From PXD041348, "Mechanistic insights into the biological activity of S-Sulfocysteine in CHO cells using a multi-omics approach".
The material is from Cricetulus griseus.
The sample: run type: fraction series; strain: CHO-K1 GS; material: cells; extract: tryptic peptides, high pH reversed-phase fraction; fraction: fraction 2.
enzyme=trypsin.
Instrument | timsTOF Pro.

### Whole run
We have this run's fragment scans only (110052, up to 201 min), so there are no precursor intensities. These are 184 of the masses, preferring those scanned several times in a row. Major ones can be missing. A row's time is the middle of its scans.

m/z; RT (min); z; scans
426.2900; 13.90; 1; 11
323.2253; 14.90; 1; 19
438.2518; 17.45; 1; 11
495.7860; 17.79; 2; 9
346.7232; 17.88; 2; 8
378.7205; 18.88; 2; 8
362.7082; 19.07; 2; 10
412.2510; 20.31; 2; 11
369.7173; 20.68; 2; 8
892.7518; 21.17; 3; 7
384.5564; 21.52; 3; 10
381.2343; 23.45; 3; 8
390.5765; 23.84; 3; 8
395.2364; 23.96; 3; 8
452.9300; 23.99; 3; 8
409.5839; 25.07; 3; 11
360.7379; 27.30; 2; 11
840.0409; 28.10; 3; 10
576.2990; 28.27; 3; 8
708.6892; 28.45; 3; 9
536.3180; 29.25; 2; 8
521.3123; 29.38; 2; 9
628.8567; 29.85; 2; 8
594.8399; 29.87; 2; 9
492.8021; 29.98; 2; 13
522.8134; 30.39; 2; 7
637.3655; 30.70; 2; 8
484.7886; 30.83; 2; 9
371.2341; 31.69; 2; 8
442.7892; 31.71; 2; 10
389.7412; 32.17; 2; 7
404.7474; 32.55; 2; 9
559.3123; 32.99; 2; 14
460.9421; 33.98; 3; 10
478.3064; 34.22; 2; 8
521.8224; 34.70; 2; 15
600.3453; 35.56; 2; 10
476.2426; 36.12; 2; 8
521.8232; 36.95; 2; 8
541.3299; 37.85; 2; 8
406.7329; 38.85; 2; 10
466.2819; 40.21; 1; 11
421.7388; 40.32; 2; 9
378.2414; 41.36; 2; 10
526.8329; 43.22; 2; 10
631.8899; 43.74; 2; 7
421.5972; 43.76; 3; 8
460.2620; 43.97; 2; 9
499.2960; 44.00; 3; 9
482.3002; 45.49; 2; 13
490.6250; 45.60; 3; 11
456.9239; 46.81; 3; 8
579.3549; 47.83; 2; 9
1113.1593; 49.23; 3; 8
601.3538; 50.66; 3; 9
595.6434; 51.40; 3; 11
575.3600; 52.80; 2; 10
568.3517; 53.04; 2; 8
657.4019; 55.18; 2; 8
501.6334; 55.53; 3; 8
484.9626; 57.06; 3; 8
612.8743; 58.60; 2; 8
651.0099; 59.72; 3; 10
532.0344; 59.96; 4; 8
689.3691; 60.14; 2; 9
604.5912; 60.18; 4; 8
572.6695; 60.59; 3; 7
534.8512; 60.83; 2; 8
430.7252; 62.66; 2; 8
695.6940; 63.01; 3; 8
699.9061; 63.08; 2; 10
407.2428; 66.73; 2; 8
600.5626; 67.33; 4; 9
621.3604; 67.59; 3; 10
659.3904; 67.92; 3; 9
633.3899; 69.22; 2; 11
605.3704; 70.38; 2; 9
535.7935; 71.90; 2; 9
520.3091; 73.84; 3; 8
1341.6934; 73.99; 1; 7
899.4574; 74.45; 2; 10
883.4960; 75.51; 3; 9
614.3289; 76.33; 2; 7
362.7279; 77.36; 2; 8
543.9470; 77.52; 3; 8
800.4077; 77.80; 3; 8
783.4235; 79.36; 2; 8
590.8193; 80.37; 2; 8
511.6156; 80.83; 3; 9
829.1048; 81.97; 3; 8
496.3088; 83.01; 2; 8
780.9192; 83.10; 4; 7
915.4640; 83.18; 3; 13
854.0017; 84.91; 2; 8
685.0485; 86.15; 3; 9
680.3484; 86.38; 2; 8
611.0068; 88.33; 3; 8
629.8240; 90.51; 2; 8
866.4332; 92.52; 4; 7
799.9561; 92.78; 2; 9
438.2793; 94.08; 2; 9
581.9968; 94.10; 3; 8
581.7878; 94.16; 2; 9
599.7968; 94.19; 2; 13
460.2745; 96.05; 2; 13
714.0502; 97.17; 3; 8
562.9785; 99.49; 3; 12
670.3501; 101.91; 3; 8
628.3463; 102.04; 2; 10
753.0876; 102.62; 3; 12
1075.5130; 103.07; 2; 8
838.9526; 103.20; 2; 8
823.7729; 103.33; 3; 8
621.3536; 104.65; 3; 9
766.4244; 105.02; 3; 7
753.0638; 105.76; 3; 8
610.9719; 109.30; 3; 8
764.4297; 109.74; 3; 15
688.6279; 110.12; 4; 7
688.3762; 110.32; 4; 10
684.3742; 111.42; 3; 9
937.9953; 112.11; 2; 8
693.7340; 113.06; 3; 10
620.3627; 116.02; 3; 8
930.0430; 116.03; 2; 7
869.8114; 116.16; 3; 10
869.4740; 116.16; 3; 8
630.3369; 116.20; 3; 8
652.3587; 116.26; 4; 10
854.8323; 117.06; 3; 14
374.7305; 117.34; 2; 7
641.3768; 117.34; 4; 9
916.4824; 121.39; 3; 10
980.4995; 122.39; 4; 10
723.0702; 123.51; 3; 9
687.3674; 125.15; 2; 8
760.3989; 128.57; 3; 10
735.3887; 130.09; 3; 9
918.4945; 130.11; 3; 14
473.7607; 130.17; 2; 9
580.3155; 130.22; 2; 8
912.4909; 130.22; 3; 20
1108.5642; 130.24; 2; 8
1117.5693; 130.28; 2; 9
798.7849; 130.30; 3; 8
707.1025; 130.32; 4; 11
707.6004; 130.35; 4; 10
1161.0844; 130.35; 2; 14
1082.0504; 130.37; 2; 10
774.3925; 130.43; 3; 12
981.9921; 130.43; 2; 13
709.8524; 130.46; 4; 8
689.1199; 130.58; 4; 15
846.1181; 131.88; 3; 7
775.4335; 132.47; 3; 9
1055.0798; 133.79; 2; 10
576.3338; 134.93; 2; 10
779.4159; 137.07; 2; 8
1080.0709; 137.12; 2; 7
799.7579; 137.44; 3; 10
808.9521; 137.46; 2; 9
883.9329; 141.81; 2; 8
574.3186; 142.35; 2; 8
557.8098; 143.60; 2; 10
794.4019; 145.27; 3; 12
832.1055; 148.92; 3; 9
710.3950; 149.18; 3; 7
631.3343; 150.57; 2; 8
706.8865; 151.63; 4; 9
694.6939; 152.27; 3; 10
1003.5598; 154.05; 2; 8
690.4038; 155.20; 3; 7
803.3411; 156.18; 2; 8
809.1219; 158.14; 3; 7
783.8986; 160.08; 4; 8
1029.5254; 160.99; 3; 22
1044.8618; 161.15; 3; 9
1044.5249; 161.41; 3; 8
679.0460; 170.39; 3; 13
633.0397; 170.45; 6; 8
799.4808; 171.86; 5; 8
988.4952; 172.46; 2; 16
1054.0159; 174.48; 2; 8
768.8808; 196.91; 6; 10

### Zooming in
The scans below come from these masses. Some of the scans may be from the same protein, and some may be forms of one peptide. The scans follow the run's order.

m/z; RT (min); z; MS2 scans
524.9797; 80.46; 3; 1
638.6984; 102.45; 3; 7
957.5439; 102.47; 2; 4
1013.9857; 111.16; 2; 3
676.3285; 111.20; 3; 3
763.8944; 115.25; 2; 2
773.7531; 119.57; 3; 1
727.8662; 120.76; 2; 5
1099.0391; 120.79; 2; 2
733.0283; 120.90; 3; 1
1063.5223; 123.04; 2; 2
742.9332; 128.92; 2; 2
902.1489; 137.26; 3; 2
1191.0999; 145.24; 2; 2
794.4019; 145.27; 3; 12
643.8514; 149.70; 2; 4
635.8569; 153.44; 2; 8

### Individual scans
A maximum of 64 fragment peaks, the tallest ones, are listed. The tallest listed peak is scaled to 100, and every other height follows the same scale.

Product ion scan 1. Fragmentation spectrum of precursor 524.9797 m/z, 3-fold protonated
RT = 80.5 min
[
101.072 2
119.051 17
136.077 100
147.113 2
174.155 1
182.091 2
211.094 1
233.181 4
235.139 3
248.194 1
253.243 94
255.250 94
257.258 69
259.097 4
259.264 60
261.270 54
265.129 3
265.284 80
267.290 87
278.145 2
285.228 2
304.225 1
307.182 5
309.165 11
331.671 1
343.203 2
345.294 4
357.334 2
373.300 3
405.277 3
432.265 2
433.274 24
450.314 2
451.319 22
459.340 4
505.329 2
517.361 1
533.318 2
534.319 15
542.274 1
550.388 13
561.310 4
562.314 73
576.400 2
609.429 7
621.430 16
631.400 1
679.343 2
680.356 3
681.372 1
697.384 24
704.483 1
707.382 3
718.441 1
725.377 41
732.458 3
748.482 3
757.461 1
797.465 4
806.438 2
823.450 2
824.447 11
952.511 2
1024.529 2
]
Putative peptide: (+304.21)-QEYVQAVK(+304.21) (near certain, 99%)
Matched peaks: immonium Y = 136.077; b2 = 562.314; b3 = 725.377; b1 = 433.274; a3 = 697.384; y1 = 451.319; y3 = 621.430; a2 = 534.319; y2 = 550.388; b4 = 824.447; y4-NH3 = 732.458; a1 = 405.277; immonium Q = 101.072; b4-H2O = 806.438; b5 = 952.511

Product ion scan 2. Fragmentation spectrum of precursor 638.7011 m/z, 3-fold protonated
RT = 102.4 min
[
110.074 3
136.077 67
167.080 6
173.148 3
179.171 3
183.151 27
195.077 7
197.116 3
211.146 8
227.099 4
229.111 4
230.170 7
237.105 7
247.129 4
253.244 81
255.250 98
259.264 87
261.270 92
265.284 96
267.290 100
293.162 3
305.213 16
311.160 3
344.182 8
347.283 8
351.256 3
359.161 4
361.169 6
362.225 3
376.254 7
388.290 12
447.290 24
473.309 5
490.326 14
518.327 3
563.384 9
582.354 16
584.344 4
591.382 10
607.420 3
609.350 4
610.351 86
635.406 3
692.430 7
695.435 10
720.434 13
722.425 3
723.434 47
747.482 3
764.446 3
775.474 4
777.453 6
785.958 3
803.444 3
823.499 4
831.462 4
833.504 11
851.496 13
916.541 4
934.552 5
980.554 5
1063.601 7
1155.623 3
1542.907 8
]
Putative peptide: (+304.21)-AAYLQETGK(+304.21)PLD (near certain, 99%)
Matched peaks: b3 = 610.351; immonium Y = 136.077; b4 = 723.434; b2 = 447.290; a3 = 582.354; tag ion = 305.213; b5 = 851.496; y5 = 833.504; internal TGK(+304.21) = 591.382; y3 = 344.182; y7 = 1063.601; b1 = 376.254; b9-NH3++ = 777.453; y6 = 934.552; a5 = 823.499; y2 = 247.129; y6-H2O = 916.541; b9++ = 785.958

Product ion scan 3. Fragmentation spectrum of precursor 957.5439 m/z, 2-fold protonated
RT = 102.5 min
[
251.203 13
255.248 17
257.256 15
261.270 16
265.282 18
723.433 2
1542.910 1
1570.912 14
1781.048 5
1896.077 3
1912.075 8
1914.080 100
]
Putative peptide: (+304.21)-AAYLQETGK(+304.21)PLD (very likely, 85%)
Matched peaks: precursor = 1914.080; b9 = 1570.912; b11 = 1781.048; b4 = 723.433; a9 = 1542.910

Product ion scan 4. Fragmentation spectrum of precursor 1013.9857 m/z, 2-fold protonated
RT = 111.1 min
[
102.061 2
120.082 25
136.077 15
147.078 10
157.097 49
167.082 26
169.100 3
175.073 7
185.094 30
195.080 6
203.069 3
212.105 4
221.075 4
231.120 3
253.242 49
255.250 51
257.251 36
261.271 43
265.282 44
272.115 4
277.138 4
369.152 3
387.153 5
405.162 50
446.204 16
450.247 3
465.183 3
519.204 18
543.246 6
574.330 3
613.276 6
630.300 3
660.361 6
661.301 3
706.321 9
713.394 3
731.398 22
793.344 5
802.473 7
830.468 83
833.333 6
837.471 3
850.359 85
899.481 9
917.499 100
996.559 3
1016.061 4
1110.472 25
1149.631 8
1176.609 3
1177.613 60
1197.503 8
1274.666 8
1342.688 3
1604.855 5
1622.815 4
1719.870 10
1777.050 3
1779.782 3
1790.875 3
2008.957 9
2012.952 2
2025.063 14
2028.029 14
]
Putative peptide: (+304.21)-GGPGSAVSPYPSFNPSSD (near certain, 99%)
Matched peaks: b8 = 917.499; y8 = 850.359; b7 = 830.468; b10 = 1177.613; y4 = 405.162; y10 = 1110.472; immonium F = 120.082; b6 = 731.398; y5 = 519.204; internal PSFN = 446.204; immonium Y = 136.077; b15 = 1719.870; internal SS-CO = 147.078; b8-H2O = 899.481; internal PYPSFN = 706.321; y11 = 1197.503; b11 = 1274.666; a7 = 802.473; internal SS = 175.073; b5 = 660.361; y8-NH3 = 833.333; y4-H2O = 387.153; y2 = 221.075; b14 = 1622.815; y2-H2O = 203.069; b6-H2O = 713.394

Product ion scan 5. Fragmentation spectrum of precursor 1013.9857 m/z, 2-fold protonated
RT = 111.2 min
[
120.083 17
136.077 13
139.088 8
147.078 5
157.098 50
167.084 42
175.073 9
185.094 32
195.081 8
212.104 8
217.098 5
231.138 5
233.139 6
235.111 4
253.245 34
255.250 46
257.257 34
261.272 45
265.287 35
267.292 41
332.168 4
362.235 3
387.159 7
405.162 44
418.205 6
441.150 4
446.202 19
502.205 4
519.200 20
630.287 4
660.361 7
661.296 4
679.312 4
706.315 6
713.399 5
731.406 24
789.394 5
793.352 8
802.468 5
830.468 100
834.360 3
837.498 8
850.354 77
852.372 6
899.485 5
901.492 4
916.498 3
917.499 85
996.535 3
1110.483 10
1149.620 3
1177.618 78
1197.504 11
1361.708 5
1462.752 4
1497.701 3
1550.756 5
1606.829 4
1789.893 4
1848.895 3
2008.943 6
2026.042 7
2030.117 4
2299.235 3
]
Same precursor as scan 4 and at about the same time. The peaks in common include that scan's b7, b8, b10, y4, y5, y8, y10 and y11.
Putative peptide: (+304.21)-GGPGSAVSPYPSFNPSSD (near certain, 99%)
Matched peaks: b7 = 830.468; b8 = 917.499; b10 = 1177.618; y8 = 850.354; y4 = 405.162; b6 = 731.406; y5 = 519.200; internal PSFN = 446.202; immonium F = 120.083; immonium Y = 136.077; y11 = 1197.504; y10 = 1110.483; internal SS = 175.073; internal NP = 212.104; b5 = 660.361; internal PYPSFN = 706.315; b6-H2O = 713.399; b8-H2O = 899.485; internal SS-CO = 147.078; a7 = 802.468; b12 = 1361.708; internal PSFNPS = 630.287; b16-NH3 = 1789.893; a10 = 1149.620; b1 = 362.235; b9-H2O = 996.535

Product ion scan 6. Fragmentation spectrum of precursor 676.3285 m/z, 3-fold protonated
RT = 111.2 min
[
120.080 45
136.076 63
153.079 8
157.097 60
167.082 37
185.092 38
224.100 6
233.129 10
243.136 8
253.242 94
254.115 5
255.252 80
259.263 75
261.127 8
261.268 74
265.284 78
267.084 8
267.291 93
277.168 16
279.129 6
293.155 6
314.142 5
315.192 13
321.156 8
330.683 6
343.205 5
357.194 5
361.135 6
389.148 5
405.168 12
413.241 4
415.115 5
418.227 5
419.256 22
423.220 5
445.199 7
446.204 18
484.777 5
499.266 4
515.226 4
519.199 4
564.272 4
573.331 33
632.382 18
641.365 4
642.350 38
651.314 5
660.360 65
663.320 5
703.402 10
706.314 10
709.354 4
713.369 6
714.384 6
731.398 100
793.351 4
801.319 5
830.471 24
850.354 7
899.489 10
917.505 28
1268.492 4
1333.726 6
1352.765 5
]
The same neutral mass as scan 4, at another charge and at about the same time. Recurring here: scan 4's b5, b6, b7, b8, y5 and y8.
Putative peptide: (+304.21)-GGPGSAVSPYPSFNPSSD (near certain, 99%)
Matched peaks: b6 = 731.398; b5 = 660.360; immonium Y = 136.076; immonium F = 120.080; b5-H2O = 642.350; b4 = 573.331; b8 = 917.505; b7 = 830.471; b2 = 419.256; internal PSFN = 446.204; internal PYPSFN = 706.314; a6 = 703.402; b8-H2O = 899.489; y8 = 850.354; y5 = 519.199

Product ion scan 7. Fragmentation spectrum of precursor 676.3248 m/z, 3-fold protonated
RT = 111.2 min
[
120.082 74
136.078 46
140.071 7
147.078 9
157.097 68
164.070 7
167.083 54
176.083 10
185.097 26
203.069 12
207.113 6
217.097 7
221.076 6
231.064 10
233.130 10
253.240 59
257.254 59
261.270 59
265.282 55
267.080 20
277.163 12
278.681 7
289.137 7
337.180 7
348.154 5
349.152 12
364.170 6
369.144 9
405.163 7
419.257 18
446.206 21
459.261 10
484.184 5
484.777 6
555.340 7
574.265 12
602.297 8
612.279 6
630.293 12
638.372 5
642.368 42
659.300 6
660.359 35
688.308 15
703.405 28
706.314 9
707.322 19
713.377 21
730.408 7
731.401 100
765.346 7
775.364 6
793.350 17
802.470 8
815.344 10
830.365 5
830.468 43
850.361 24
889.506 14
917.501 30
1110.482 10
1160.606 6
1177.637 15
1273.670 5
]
Same neutral mass as scan 4, in a different charge state and at about the same time. Recurring here: scan 4's b6, b7, b8, b10, y2, y4, y8 and y10.
Putative peptide: (+304.21)-GGPGSAVSPYPSFNPSSD (very likely, 85%)
Matched peaks: b6 = 731.401; immonium F = 120.082; immonium Y = 136.078; b7 = 830.468; b5 = 660.359; b8 = 917.501; a6 = 703.405; y8 = 850.361; b6-H2O = 713.377; internal PSFN = 446.206; b2 = 419.257; b10 = 1177.637; a8 = 889.506; internal SFN = 349.152; y2-H2O = 203.069; internal PSFNPS = 630.293; y10 = 1110.482; a7 = 802.470; y4 = 405.163; y2 = 221.076; internal SPY = 348.154

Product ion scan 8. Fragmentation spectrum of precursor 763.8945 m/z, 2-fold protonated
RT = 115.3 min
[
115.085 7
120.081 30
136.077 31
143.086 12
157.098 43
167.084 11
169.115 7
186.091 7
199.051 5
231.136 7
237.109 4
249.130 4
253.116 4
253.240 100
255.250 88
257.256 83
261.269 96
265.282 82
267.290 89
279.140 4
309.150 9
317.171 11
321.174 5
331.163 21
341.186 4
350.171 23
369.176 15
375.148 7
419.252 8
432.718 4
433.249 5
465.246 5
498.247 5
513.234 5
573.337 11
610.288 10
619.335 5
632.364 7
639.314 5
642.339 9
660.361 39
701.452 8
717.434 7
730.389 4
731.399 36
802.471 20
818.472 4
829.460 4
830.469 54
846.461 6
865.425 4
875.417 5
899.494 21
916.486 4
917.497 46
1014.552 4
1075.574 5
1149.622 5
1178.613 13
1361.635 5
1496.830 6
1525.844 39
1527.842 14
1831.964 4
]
Against scan 7, this peptide measures about 500.18 Da lighter. The peaks in common include that scan's b2, b5, b6, b7 and b8.
Putative peptide: (+304.21)-GGPGSAVSPYPSF (near certain, 99%)
Matched peaks: b7 = 830.469; b8 = 917.497; b5 = 660.361; b6 = 731.399; immonium Y = 136.077; immonium F = 120.081; y3 = 350.171; b8-H2O = 899.494; a7 = 802.471; b4 = 573.337; y5 = 610.288; b2 = 419.252; a5 = 632.364; y4 = 513.234; y2 = 253.116; b9 = 1014.552

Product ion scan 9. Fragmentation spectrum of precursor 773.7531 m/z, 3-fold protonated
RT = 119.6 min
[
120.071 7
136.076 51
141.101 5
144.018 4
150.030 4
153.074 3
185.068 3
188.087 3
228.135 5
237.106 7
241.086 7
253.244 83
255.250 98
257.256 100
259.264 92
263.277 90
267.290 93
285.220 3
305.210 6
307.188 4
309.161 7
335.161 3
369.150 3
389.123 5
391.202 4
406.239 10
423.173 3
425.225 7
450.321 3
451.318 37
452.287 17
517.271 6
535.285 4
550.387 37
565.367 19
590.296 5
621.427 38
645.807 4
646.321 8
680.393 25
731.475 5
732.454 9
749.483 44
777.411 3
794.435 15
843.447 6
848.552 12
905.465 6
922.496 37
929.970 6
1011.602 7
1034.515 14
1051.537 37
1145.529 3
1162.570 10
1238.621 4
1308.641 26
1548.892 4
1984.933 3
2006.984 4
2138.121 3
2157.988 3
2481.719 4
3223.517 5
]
Compared with scan 1, this peptide measures about 746.32 Da heavier. Recurring here: that scan's y1, y2 and y3. Shifted by that mass: that scan's b2 to 1308.641 (b8 here).
Putative peptide: (+304.21)-FIDNQEQEYVQAVK(+304.21) (near certain, 99%)
Matched peaks: immonium Y = 136.076; y4 = 749.483; y3 = 621.427; y2 = 550.387; b5 = 922.496; y1 = 451.318; b6 = 1051.537; b8 = 1308.641; b3 = 680.393; b2 = 565.367; b1 = 452.287; b4 = 794.435; b6-NH3 = 1034.515; y5 = 848.552; b7-NH3 = 1162.570; y4-NH3 = 732.454; b5-NH3 = 905.465; y4-H2O = 731.475; b4-NH3 = 777.411

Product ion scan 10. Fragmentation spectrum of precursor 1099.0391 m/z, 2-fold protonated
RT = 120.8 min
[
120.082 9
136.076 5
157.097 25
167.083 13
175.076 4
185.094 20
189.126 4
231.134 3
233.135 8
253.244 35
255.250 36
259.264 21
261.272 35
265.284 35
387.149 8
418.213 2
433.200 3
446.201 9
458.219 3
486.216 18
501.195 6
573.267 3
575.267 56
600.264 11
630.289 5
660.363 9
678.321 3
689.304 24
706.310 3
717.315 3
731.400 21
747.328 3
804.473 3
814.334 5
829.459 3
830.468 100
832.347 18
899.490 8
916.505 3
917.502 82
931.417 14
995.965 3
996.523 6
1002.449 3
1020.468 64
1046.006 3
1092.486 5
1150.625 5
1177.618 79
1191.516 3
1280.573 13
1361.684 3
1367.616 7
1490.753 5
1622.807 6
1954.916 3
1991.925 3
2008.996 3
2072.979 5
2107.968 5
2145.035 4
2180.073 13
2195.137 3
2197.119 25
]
Relative to scan 6, the neutral mass is about 170.10 Da heavier. The peaks in common include scan 6's b5, b6, b7 and b8. Shifted by that mass: scan 6's y5 to 689.304 (y7 here), y8 to 1020.468 (y10 here).
Putative peptide: (+304.21)-GGPGSAVSPYPSFNPSSDVA (very likely, 90%)
Matched peaks: b7 = 830.468; b8 = 917.502; b10 = 1177.618; y10 = 1020.468; y6 = 575.267; internal SP-CO = 157.097; y7 = 689.304; b6 = 731.400; internal SP = 185.094; internal PSSDV = 486.216; internal SP-H2O = 167.083; y12 = 1280.573; internal PSFN = 446.201; b5 = 660.363; immonium F = 120.082; internal PSSD = 387.149; b8-H2O = 899.490; y13 = 1367.616; b14 = 1622.807; b13-H2O = 1490.753; immonium Y = 136.076; internal PSFNPS = 630.289; y2 = 189.126; b18 = 2008.996; b18-NH3 = 1991.925; y10-H2O = 1002.449; b12 = 1361.684

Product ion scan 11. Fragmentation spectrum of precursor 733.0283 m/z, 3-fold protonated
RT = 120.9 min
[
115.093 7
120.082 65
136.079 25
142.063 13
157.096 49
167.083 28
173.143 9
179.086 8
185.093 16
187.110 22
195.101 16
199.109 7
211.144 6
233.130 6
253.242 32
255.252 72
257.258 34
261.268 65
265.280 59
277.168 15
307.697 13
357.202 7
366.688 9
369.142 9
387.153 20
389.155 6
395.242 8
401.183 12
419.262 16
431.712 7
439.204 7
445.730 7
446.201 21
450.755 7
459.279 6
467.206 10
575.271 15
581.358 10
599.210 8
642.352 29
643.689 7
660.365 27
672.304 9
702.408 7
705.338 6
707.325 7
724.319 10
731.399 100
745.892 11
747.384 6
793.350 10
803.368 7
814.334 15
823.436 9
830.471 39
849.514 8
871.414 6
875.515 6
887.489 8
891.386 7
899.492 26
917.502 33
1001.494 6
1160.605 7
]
Same neutral mass as scan 10, at another charge and at about the same time. Recurring here: scan 10's b5, b6, b7, b8 and y6.
Putative peptide: (+304.21)-GGPGSAVSPYPSFNPSSDVA (very likely, 90%)
Matched peaks: b6 = 731.399; immonium F = 120.082; b7 = 830.471; b8 = 917.502; b5-H2O = 642.352; b5 = 660.365; b8-H2O = 899.492; internal PSFN = 446.201; internal PSSD = 387.153; b2 = 419.262; y6 = 575.271

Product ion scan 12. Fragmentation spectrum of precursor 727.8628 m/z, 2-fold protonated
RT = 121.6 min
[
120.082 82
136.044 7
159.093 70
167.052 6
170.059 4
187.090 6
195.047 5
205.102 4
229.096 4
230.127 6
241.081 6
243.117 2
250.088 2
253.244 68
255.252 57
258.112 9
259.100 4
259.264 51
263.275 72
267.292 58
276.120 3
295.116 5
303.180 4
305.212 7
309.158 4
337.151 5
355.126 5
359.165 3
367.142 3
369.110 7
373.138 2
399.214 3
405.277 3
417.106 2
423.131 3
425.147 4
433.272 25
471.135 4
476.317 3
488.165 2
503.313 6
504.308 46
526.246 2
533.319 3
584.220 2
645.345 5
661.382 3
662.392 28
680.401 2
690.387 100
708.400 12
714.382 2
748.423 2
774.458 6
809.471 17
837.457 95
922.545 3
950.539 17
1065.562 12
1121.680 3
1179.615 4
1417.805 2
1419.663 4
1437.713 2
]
Putative peptide: (+304.21)-QAWFIDNQE (near certain, 99%)
Matched peaks: b3 = 690.387; b4 = 837.457; immonium F = 120.082; immonium W = 159.093; b2 = 504.308; a3 = 662.392; b1 = 433.272; b5 = 950.539; b6 = 1065.562; tag ion = 305.212; b7 = 1179.615; a2 = 476.317; a5 = 922.545; a1 = 405.277; y2 = 276.120; y3-NH3 = 373.138; y4-NH3 = 488.165

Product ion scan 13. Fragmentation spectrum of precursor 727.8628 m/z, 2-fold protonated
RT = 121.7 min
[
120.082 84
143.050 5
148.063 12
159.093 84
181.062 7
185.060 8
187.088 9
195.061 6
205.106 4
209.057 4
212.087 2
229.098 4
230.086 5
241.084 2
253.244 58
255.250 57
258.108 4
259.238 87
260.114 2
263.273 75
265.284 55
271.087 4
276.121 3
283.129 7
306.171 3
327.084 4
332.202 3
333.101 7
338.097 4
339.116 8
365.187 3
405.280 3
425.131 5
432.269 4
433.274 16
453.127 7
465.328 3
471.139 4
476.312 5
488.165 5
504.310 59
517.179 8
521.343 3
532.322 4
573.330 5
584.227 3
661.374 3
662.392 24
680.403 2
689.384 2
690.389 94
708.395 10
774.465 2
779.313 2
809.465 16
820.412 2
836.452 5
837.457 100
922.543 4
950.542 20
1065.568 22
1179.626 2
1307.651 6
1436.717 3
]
Same precursor as scan 12 and at about the same time. The peaks in common include that scan's b1, b2, b3, b4, b5, b6 and y2.
Putative peptide: (+304.21)-QAWFIDNQE (near certain, 99%)
Matched peaks: b4 = 837.457; b3 = 690.389; immonium W = 159.093; immonium F = 120.082; b2 = 504.310; a3 = 662.392; b6 = 1065.568; b5 = 950.542; b1 = 433.274; a4 = 809.465; y1 = 148.063; a2 = 476.312; y4-NH3 = 488.165; y2-H2O = 258.108; a5 = 922.543; a1 = 405.280; y2 = 276.121

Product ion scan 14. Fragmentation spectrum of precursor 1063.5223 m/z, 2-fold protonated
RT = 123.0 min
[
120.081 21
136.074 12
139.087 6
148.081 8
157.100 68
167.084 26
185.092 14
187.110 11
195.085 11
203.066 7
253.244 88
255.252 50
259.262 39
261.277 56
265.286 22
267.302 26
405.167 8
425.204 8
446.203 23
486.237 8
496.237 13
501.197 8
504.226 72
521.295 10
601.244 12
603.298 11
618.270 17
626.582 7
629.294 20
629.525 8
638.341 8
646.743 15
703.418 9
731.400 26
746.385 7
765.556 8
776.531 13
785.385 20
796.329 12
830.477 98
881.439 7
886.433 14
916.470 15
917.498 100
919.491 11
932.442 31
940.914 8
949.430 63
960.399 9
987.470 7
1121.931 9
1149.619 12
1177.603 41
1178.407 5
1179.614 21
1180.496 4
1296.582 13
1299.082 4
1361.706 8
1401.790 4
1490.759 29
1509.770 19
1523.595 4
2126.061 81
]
Compared with scan 11, the neutral mass is about 71.03 Da lighter. The peaks in common include that scan's b6, b7 and b8. Shifted by that mass: that scan's y6 to 504.226 (y5 here).
Putative peptide: (+304.21)-GGPGSAVSPYPSFNPSSDV (very likely, 90%)
Matched peaks: b8 = 917.498; b7 = 830.477; y5 = 504.226; y9 = 949.430; b10 = 1177.603; b13-H2O = 1490.759; b6 = 731.400; internal PSFN = 446.203; immonium F = 120.081; y6 = 618.270; y12 = 1296.582; a10 = 1149.619; y6-NH3 = 601.244; immonium Y = 136.074; b12 = 1361.706

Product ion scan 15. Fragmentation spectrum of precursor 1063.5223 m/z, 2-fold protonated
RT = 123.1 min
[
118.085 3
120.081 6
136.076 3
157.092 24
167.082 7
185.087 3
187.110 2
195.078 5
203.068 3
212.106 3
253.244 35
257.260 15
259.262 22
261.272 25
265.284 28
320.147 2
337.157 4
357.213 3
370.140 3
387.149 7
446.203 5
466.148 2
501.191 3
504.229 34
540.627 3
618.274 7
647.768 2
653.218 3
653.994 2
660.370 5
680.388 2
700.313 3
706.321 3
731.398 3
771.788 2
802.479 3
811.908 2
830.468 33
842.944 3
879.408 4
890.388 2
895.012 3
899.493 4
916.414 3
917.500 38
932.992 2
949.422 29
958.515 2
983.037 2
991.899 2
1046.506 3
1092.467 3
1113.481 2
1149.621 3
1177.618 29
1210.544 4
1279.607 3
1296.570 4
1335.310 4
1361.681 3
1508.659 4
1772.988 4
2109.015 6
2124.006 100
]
Same precursor as scan 14 and at about the same time. Shared peaks include that scan's b7, b8, b10, b12, y5, y6, y9 and y12.
Putative peptide: (+304.21)-GGPGSAVSPYPSFNPSSDV (near certain, 99%)
Matched peaks: b8 = 917.500; y5 = 504.229; b7 = 830.468; b10 = 1177.618; y9 = 949.422; y6 = 618.274; internal PSSD = 387.149; immonium F = 120.081; internal PSFN = 446.203; b5 = 660.370; b8-H2O = 899.493; y12 = 1296.570; b6 = 731.398; internal PYPSFN = 706.321; immonium Y = 136.076; y1 = 118.085; a10 = 1149.621; b12 = 1361.681; y3 = 320.147

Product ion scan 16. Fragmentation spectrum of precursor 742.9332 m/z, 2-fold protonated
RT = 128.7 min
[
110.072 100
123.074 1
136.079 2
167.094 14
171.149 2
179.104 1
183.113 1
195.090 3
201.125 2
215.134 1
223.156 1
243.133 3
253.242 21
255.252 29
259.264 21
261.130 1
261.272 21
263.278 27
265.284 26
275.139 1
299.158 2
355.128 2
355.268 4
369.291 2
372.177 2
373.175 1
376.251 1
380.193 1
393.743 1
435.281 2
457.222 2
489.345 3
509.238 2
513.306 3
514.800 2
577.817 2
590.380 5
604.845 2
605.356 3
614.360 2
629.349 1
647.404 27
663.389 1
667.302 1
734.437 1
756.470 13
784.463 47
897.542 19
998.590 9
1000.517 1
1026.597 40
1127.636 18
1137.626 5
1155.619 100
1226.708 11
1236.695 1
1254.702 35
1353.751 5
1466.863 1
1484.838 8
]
Putative peptide: (+304.21)-ALTGHLEEVVL (near certain, 99%)
Matched peaks: immonium H = 110.072; b8 = 1155.619; b5 = 784.463; b7 = 1026.597; b9 = 1254.702; b4 = 647.404; b6 = 897.542; a8 = 1127.636; a5 = 756.470; a9 = 1226.708; a7 = 998.590; b3 = 590.380; b10 = 1353.751; b8-H2O = 1137.626; internal LE = 243.133; b2 = 489.345; internal LEE = 372.177; internal HLEE = 509.238; internal HLE = 380.193; b9-H2O = 1236.695; b1 = 376.251; precursor-NH3++ = 734.437

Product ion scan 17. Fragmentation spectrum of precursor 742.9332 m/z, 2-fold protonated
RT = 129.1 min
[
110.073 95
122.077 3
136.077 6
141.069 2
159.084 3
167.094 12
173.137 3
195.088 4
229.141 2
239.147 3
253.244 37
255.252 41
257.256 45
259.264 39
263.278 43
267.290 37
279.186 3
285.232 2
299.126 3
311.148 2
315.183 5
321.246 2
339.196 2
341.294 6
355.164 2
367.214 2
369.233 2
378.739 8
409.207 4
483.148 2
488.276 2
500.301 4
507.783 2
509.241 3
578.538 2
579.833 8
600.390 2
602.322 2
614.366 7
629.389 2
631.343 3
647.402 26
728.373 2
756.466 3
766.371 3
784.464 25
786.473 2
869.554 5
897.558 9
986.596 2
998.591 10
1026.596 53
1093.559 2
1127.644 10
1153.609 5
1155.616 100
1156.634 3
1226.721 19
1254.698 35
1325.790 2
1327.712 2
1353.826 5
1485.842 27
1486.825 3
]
Same precursor as scan 16 and at about the same time. The peaks in common include that scan's b4, b5, b6, b7, b8 and b9.
Putative peptide: (+304.21)-ALTGHLEEVVL (very likely, 90%)
Matched peaks: b8 = 1155.616; immonium H = 110.073; b7 = 1026.596; b9 = 1254.698; b4 = 647.402; b5 = 784.464; internal GH-CO = 167.094; a8 = 1127.644; a7 = 998.591; b6 = 897.558; a6 = 869.554; internal GH = 195.088; a5 = 756.466; b4-H2O = 629.389

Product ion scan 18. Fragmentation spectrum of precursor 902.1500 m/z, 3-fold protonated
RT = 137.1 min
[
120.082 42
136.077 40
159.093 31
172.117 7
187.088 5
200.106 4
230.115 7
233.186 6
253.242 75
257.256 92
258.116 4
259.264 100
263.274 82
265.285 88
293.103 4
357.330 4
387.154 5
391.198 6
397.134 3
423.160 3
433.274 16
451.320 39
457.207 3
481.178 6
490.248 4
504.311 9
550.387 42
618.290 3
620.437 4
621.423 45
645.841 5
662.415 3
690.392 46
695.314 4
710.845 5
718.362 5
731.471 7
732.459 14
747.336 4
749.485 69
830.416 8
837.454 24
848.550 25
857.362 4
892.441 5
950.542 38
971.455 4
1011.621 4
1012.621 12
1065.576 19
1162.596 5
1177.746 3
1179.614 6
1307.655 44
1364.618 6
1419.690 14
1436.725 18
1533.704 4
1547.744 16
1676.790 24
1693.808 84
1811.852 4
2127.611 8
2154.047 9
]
Against scan 9, the neutral mass is about 385.19 Da heavier. The peaks in common include scan 9's y1, y2, y3, y4 and y5. Moved by the same mass: that scan's b2 to 950.542 (b5 here), b3 to 1065.576 (b6 here), b4 to 1179.614 (b7 here), b6 to 1436.725 (b9 here), b8 to 1693.808 (b11 here).
Putative peptide: (+304.21)-QAWFIDNQEQEYVQAVK(+304.21) (near certain, 99%)
Matched peaks: b11 = 1693.808; y4 = 749.485; b3 = 690.392; y3 = 621.423; b8 = 1307.655; y2 = 550.387; immonium F = 120.082; immonium Y = 136.077; y1 = 451.320; b5 = 950.542; immonium W = 159.093; y5 = 848.550; b4 = 837.454; b11-NH3 = 1676.790; b6 = 1065.576; b9 = 1436.725; b10-NH3 = 1547.744; b1 = 433.274; b9-NH3 = 1419.690; y4-NH3 = 732.459; b2 = 504.311; y4-H2O = 731.471; b7 = 1179.614; internal YVQ = 391.198; b7-NH3 = 1162.596; internal EQE = 387.154; y6 = 1011.621

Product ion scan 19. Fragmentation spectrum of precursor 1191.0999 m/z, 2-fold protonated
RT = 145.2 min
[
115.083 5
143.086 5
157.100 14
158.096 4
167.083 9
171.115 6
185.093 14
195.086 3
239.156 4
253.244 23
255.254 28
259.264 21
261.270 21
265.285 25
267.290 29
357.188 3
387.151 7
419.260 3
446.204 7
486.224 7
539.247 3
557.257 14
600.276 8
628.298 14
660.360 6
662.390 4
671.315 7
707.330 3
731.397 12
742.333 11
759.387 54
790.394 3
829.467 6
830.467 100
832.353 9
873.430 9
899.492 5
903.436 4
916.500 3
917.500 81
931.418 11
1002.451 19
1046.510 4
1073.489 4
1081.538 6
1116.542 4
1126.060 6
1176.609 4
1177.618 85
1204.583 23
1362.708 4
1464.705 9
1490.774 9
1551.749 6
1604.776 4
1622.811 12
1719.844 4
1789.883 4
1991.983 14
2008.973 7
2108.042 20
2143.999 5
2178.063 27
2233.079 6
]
Relative to scan 10, the neutral mass is about 184.12 Da heavier. Recurring here: that scan's b5, b6, b7, b8, b10, b14 and b18. Moved by the same mass: that scan's y6 to 759.387 (y8 here), y7 to 873.430 (y9 here), y10 to 1204.583 (y12 here), y12 to 1464.705 (y14 here), y13 to 1551.749 (y15 here).
Putative peptide: (+304.21)-GGPGSAVSPYPSFNPSSDVAAL (near certain, 99%)
Matched peaks: b7 = 830.467; b10 = 1177.618; b8 = 917.500; y8 = 759.387; y12 = 1204.583; b19 = 2108.042; internal PSSDVA = 557.257; internal SP = 185.093; b14 = 1622.811; b6 = 731.397; b13-H2O = 1490.774; y9 = 873.430; y14 = 1464.705; internal SP-H2O = 167.083; internal PSFN = 446.204; b18 = 2008.973; internal PSSD = 387.151; b21-NH3 = 2233.079; y15 = 1551.749; b5 = 660.360; b8-H2O = 899.492; b15 = 1719.844; b16-NH3 = 1789.883; b14-H2O = 1604.776; b2 = 419.260

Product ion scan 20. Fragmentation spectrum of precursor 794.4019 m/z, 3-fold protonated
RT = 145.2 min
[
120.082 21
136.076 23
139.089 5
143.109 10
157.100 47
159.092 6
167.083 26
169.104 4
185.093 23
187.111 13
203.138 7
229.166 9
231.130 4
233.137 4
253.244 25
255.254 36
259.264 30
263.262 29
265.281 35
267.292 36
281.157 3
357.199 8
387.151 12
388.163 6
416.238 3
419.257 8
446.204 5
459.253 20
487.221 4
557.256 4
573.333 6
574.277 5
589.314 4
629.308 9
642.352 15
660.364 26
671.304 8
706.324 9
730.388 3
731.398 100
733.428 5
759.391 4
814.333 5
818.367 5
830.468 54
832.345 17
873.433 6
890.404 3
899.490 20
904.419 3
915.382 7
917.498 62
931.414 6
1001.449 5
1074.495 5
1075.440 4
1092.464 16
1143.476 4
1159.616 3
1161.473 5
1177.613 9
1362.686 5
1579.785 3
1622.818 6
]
The same neutral mass as scan 19, in a different charge state and at about the same time. Recurring here: scan 19's b5, b6, b7, b8, b10, b14, y8 and y9.
Putative peptide: (+304.21)-GGPGSAVSPYPSFNPSSDVAAL (very likely, 90%)
Matched peaks: b6 = 731.398; b8 = 917.498; b7 = 830.468; internal SP-H2O = 167.083; b5 = 660.364; immonium Y = 136.076; internal SP = 185.093; immonium F = 120.082; b8-H2O = 899.490; b5-H2O = 642.352; internal PSSD = 387.151; b10 = 1177.613; internal PYPSFN = 706.324; b2 = 419.257; y2 = 203.138; b4 = 573.333; b14 = 1622.818; y9 = 873.433; internal PSFN = 446.204; y8 = 759.391; internal PSSDVA = 557.256; b10-H2O = 1159.616

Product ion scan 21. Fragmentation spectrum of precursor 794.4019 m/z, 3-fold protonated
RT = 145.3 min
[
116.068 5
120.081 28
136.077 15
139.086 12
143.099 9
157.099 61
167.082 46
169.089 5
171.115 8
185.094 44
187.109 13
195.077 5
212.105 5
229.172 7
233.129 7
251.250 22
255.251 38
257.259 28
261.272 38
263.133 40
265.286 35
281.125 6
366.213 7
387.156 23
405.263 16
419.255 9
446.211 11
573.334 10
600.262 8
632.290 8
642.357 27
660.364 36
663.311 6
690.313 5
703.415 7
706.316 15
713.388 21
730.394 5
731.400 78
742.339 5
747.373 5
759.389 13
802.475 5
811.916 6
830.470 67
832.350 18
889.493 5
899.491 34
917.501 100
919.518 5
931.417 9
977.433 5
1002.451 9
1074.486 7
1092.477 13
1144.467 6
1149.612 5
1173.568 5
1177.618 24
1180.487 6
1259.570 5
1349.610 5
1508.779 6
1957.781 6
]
The same precursor as scan 20 and at about the same time. Recurring here: that scan's b2, b4, b5, b6, b7, b8, b10 and y8.
Putative peptide: (+304.21)-GGPGSAVSPYPSFNPSSDVAAL (very likely, 90%)
Matched peaks: b8 = 917.501; b6 = 731.400; b7 = 830.470; internal SP-CO = 157.099; internal SP-H2O = 167.082; internal SP = 185.094; b5 = 660.364; b8-H2O = 899.491; immonium F = 120.081; b5-H2O = 642.357; b10 = 1177.618; b6-H2O = 713.388; immonium Y = 136.077; internal PYPSFN = 706.316; internal VS = 187.109; y8 = 759.389; b4 = 573.334; b2 = 419.255; b13 = 1508.779; internal NP = 212.105; a7 = 802.475

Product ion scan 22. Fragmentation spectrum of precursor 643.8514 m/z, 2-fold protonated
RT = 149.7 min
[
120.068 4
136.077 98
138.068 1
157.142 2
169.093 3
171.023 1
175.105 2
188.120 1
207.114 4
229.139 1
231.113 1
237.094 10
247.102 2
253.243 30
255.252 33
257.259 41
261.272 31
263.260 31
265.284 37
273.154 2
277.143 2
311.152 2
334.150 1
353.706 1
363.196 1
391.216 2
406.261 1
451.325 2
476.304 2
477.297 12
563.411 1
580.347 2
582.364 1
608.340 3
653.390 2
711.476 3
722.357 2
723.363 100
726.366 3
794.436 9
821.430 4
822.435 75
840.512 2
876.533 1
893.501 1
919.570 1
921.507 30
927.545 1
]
Putative peptide: (+42.01)-AM(+15.99)VSEFLK(+304.21) (very likely, 90%)
Matched peaks: y3 = 711.476; y1 = 451.325; y4 = 840.512; y5 = 927.545

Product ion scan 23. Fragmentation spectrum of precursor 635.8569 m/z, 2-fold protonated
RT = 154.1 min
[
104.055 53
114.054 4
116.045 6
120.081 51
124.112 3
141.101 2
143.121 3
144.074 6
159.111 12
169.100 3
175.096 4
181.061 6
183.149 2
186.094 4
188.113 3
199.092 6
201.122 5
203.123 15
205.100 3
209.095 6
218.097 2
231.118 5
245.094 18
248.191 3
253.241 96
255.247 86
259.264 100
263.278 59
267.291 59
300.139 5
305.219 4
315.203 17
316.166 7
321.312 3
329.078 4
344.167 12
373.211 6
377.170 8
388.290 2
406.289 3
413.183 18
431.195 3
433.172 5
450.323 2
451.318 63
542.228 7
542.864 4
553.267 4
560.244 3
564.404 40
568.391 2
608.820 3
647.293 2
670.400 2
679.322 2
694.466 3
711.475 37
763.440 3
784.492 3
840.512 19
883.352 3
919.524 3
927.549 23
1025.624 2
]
Relative to scan 22, the neutral mass is about 15.99 Da lighter. Shared peaks include scan 22's y1, y3, y4 and y5.
Putative peptide: (+42.01)-AMVSEFLK(+304.21) (near certain, 99%)
Matched peaks: y1 = 451.318; immonium M = 104.055; immonium F = 120.081; y2 = 564.404; y3 = 711.475; y5 = 927.549; y4 = 840.512; b2 = 245.094; b4-H2O = 413.183; b3 = 344.167; b5-H2O = 542.228; a3 = 316.166; b1 = 114.054; b4 = 431.195; b5 = 560.244

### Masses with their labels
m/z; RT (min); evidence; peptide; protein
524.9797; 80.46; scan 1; (+304.21)-QEYVQAVK(+304.21); Anxa1
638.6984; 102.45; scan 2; (+304.21)-AAYLQETGK(+304.21)PLD; Anxa1
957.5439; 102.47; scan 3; (+304.21)-AAYLQETGK(+304.21)PLD; Anxa1
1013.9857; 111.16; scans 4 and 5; (+304.21)-GGPGSAVSPYPSFNPSSD; Anxa1
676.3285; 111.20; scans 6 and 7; (+304.21)-GGPGSAVSPYPSFNPSSD; Anxa1
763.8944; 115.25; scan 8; (+304.21)-GGPGSAVSPYPSF; Anxa1
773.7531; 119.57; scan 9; (+304.21)-FIDNQEQEYVQAVK(+304.21); Anxa1
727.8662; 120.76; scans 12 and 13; (+304.21)-QAWFIDNQE; Anxa1
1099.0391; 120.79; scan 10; (+304.21)-GGPGSAVSPYPSFNPSSDVA; Anxa1
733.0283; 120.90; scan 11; (+304.21)-GGPGSAVSPYPSFNPSSDVA; Anxa1
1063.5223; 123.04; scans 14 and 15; (+304.21)-GGPGSAVSPYPSFNPSSDV; Anxa1
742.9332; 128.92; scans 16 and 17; (+304.21)-ALTGHLEEVVL; Anxa1
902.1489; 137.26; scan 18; (+304.21)-QAWFIDNQEQEYVQAVK(+304.21); Anxa1
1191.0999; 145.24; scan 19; (+304.21)-GGPGSAVSPYPSFNPSSDVAAL; Anxa1
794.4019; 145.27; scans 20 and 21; (+304.21)-GGPGSAVSPYPSFNPSSDVAAL; Anxa1
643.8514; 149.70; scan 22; (+42.01)-AM(+15.99)VSEFLK(+304.21); Anxa1
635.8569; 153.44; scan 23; (+42.01)-AMVSEFLK(+304.21); Anxa1

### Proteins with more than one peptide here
- Scans 1, 2, 3, 4, 5, 6, 7, 8, 9, 10, 11, 12, 13, 14, 15, 16, 17, 18, 19, 20, 21, 22 and 23: 12 peptides of Annexin (Anxa1, G3I5L3). These scans cover residues 2-26, 30-51, 82-93 and 99-109 of its 346 residues.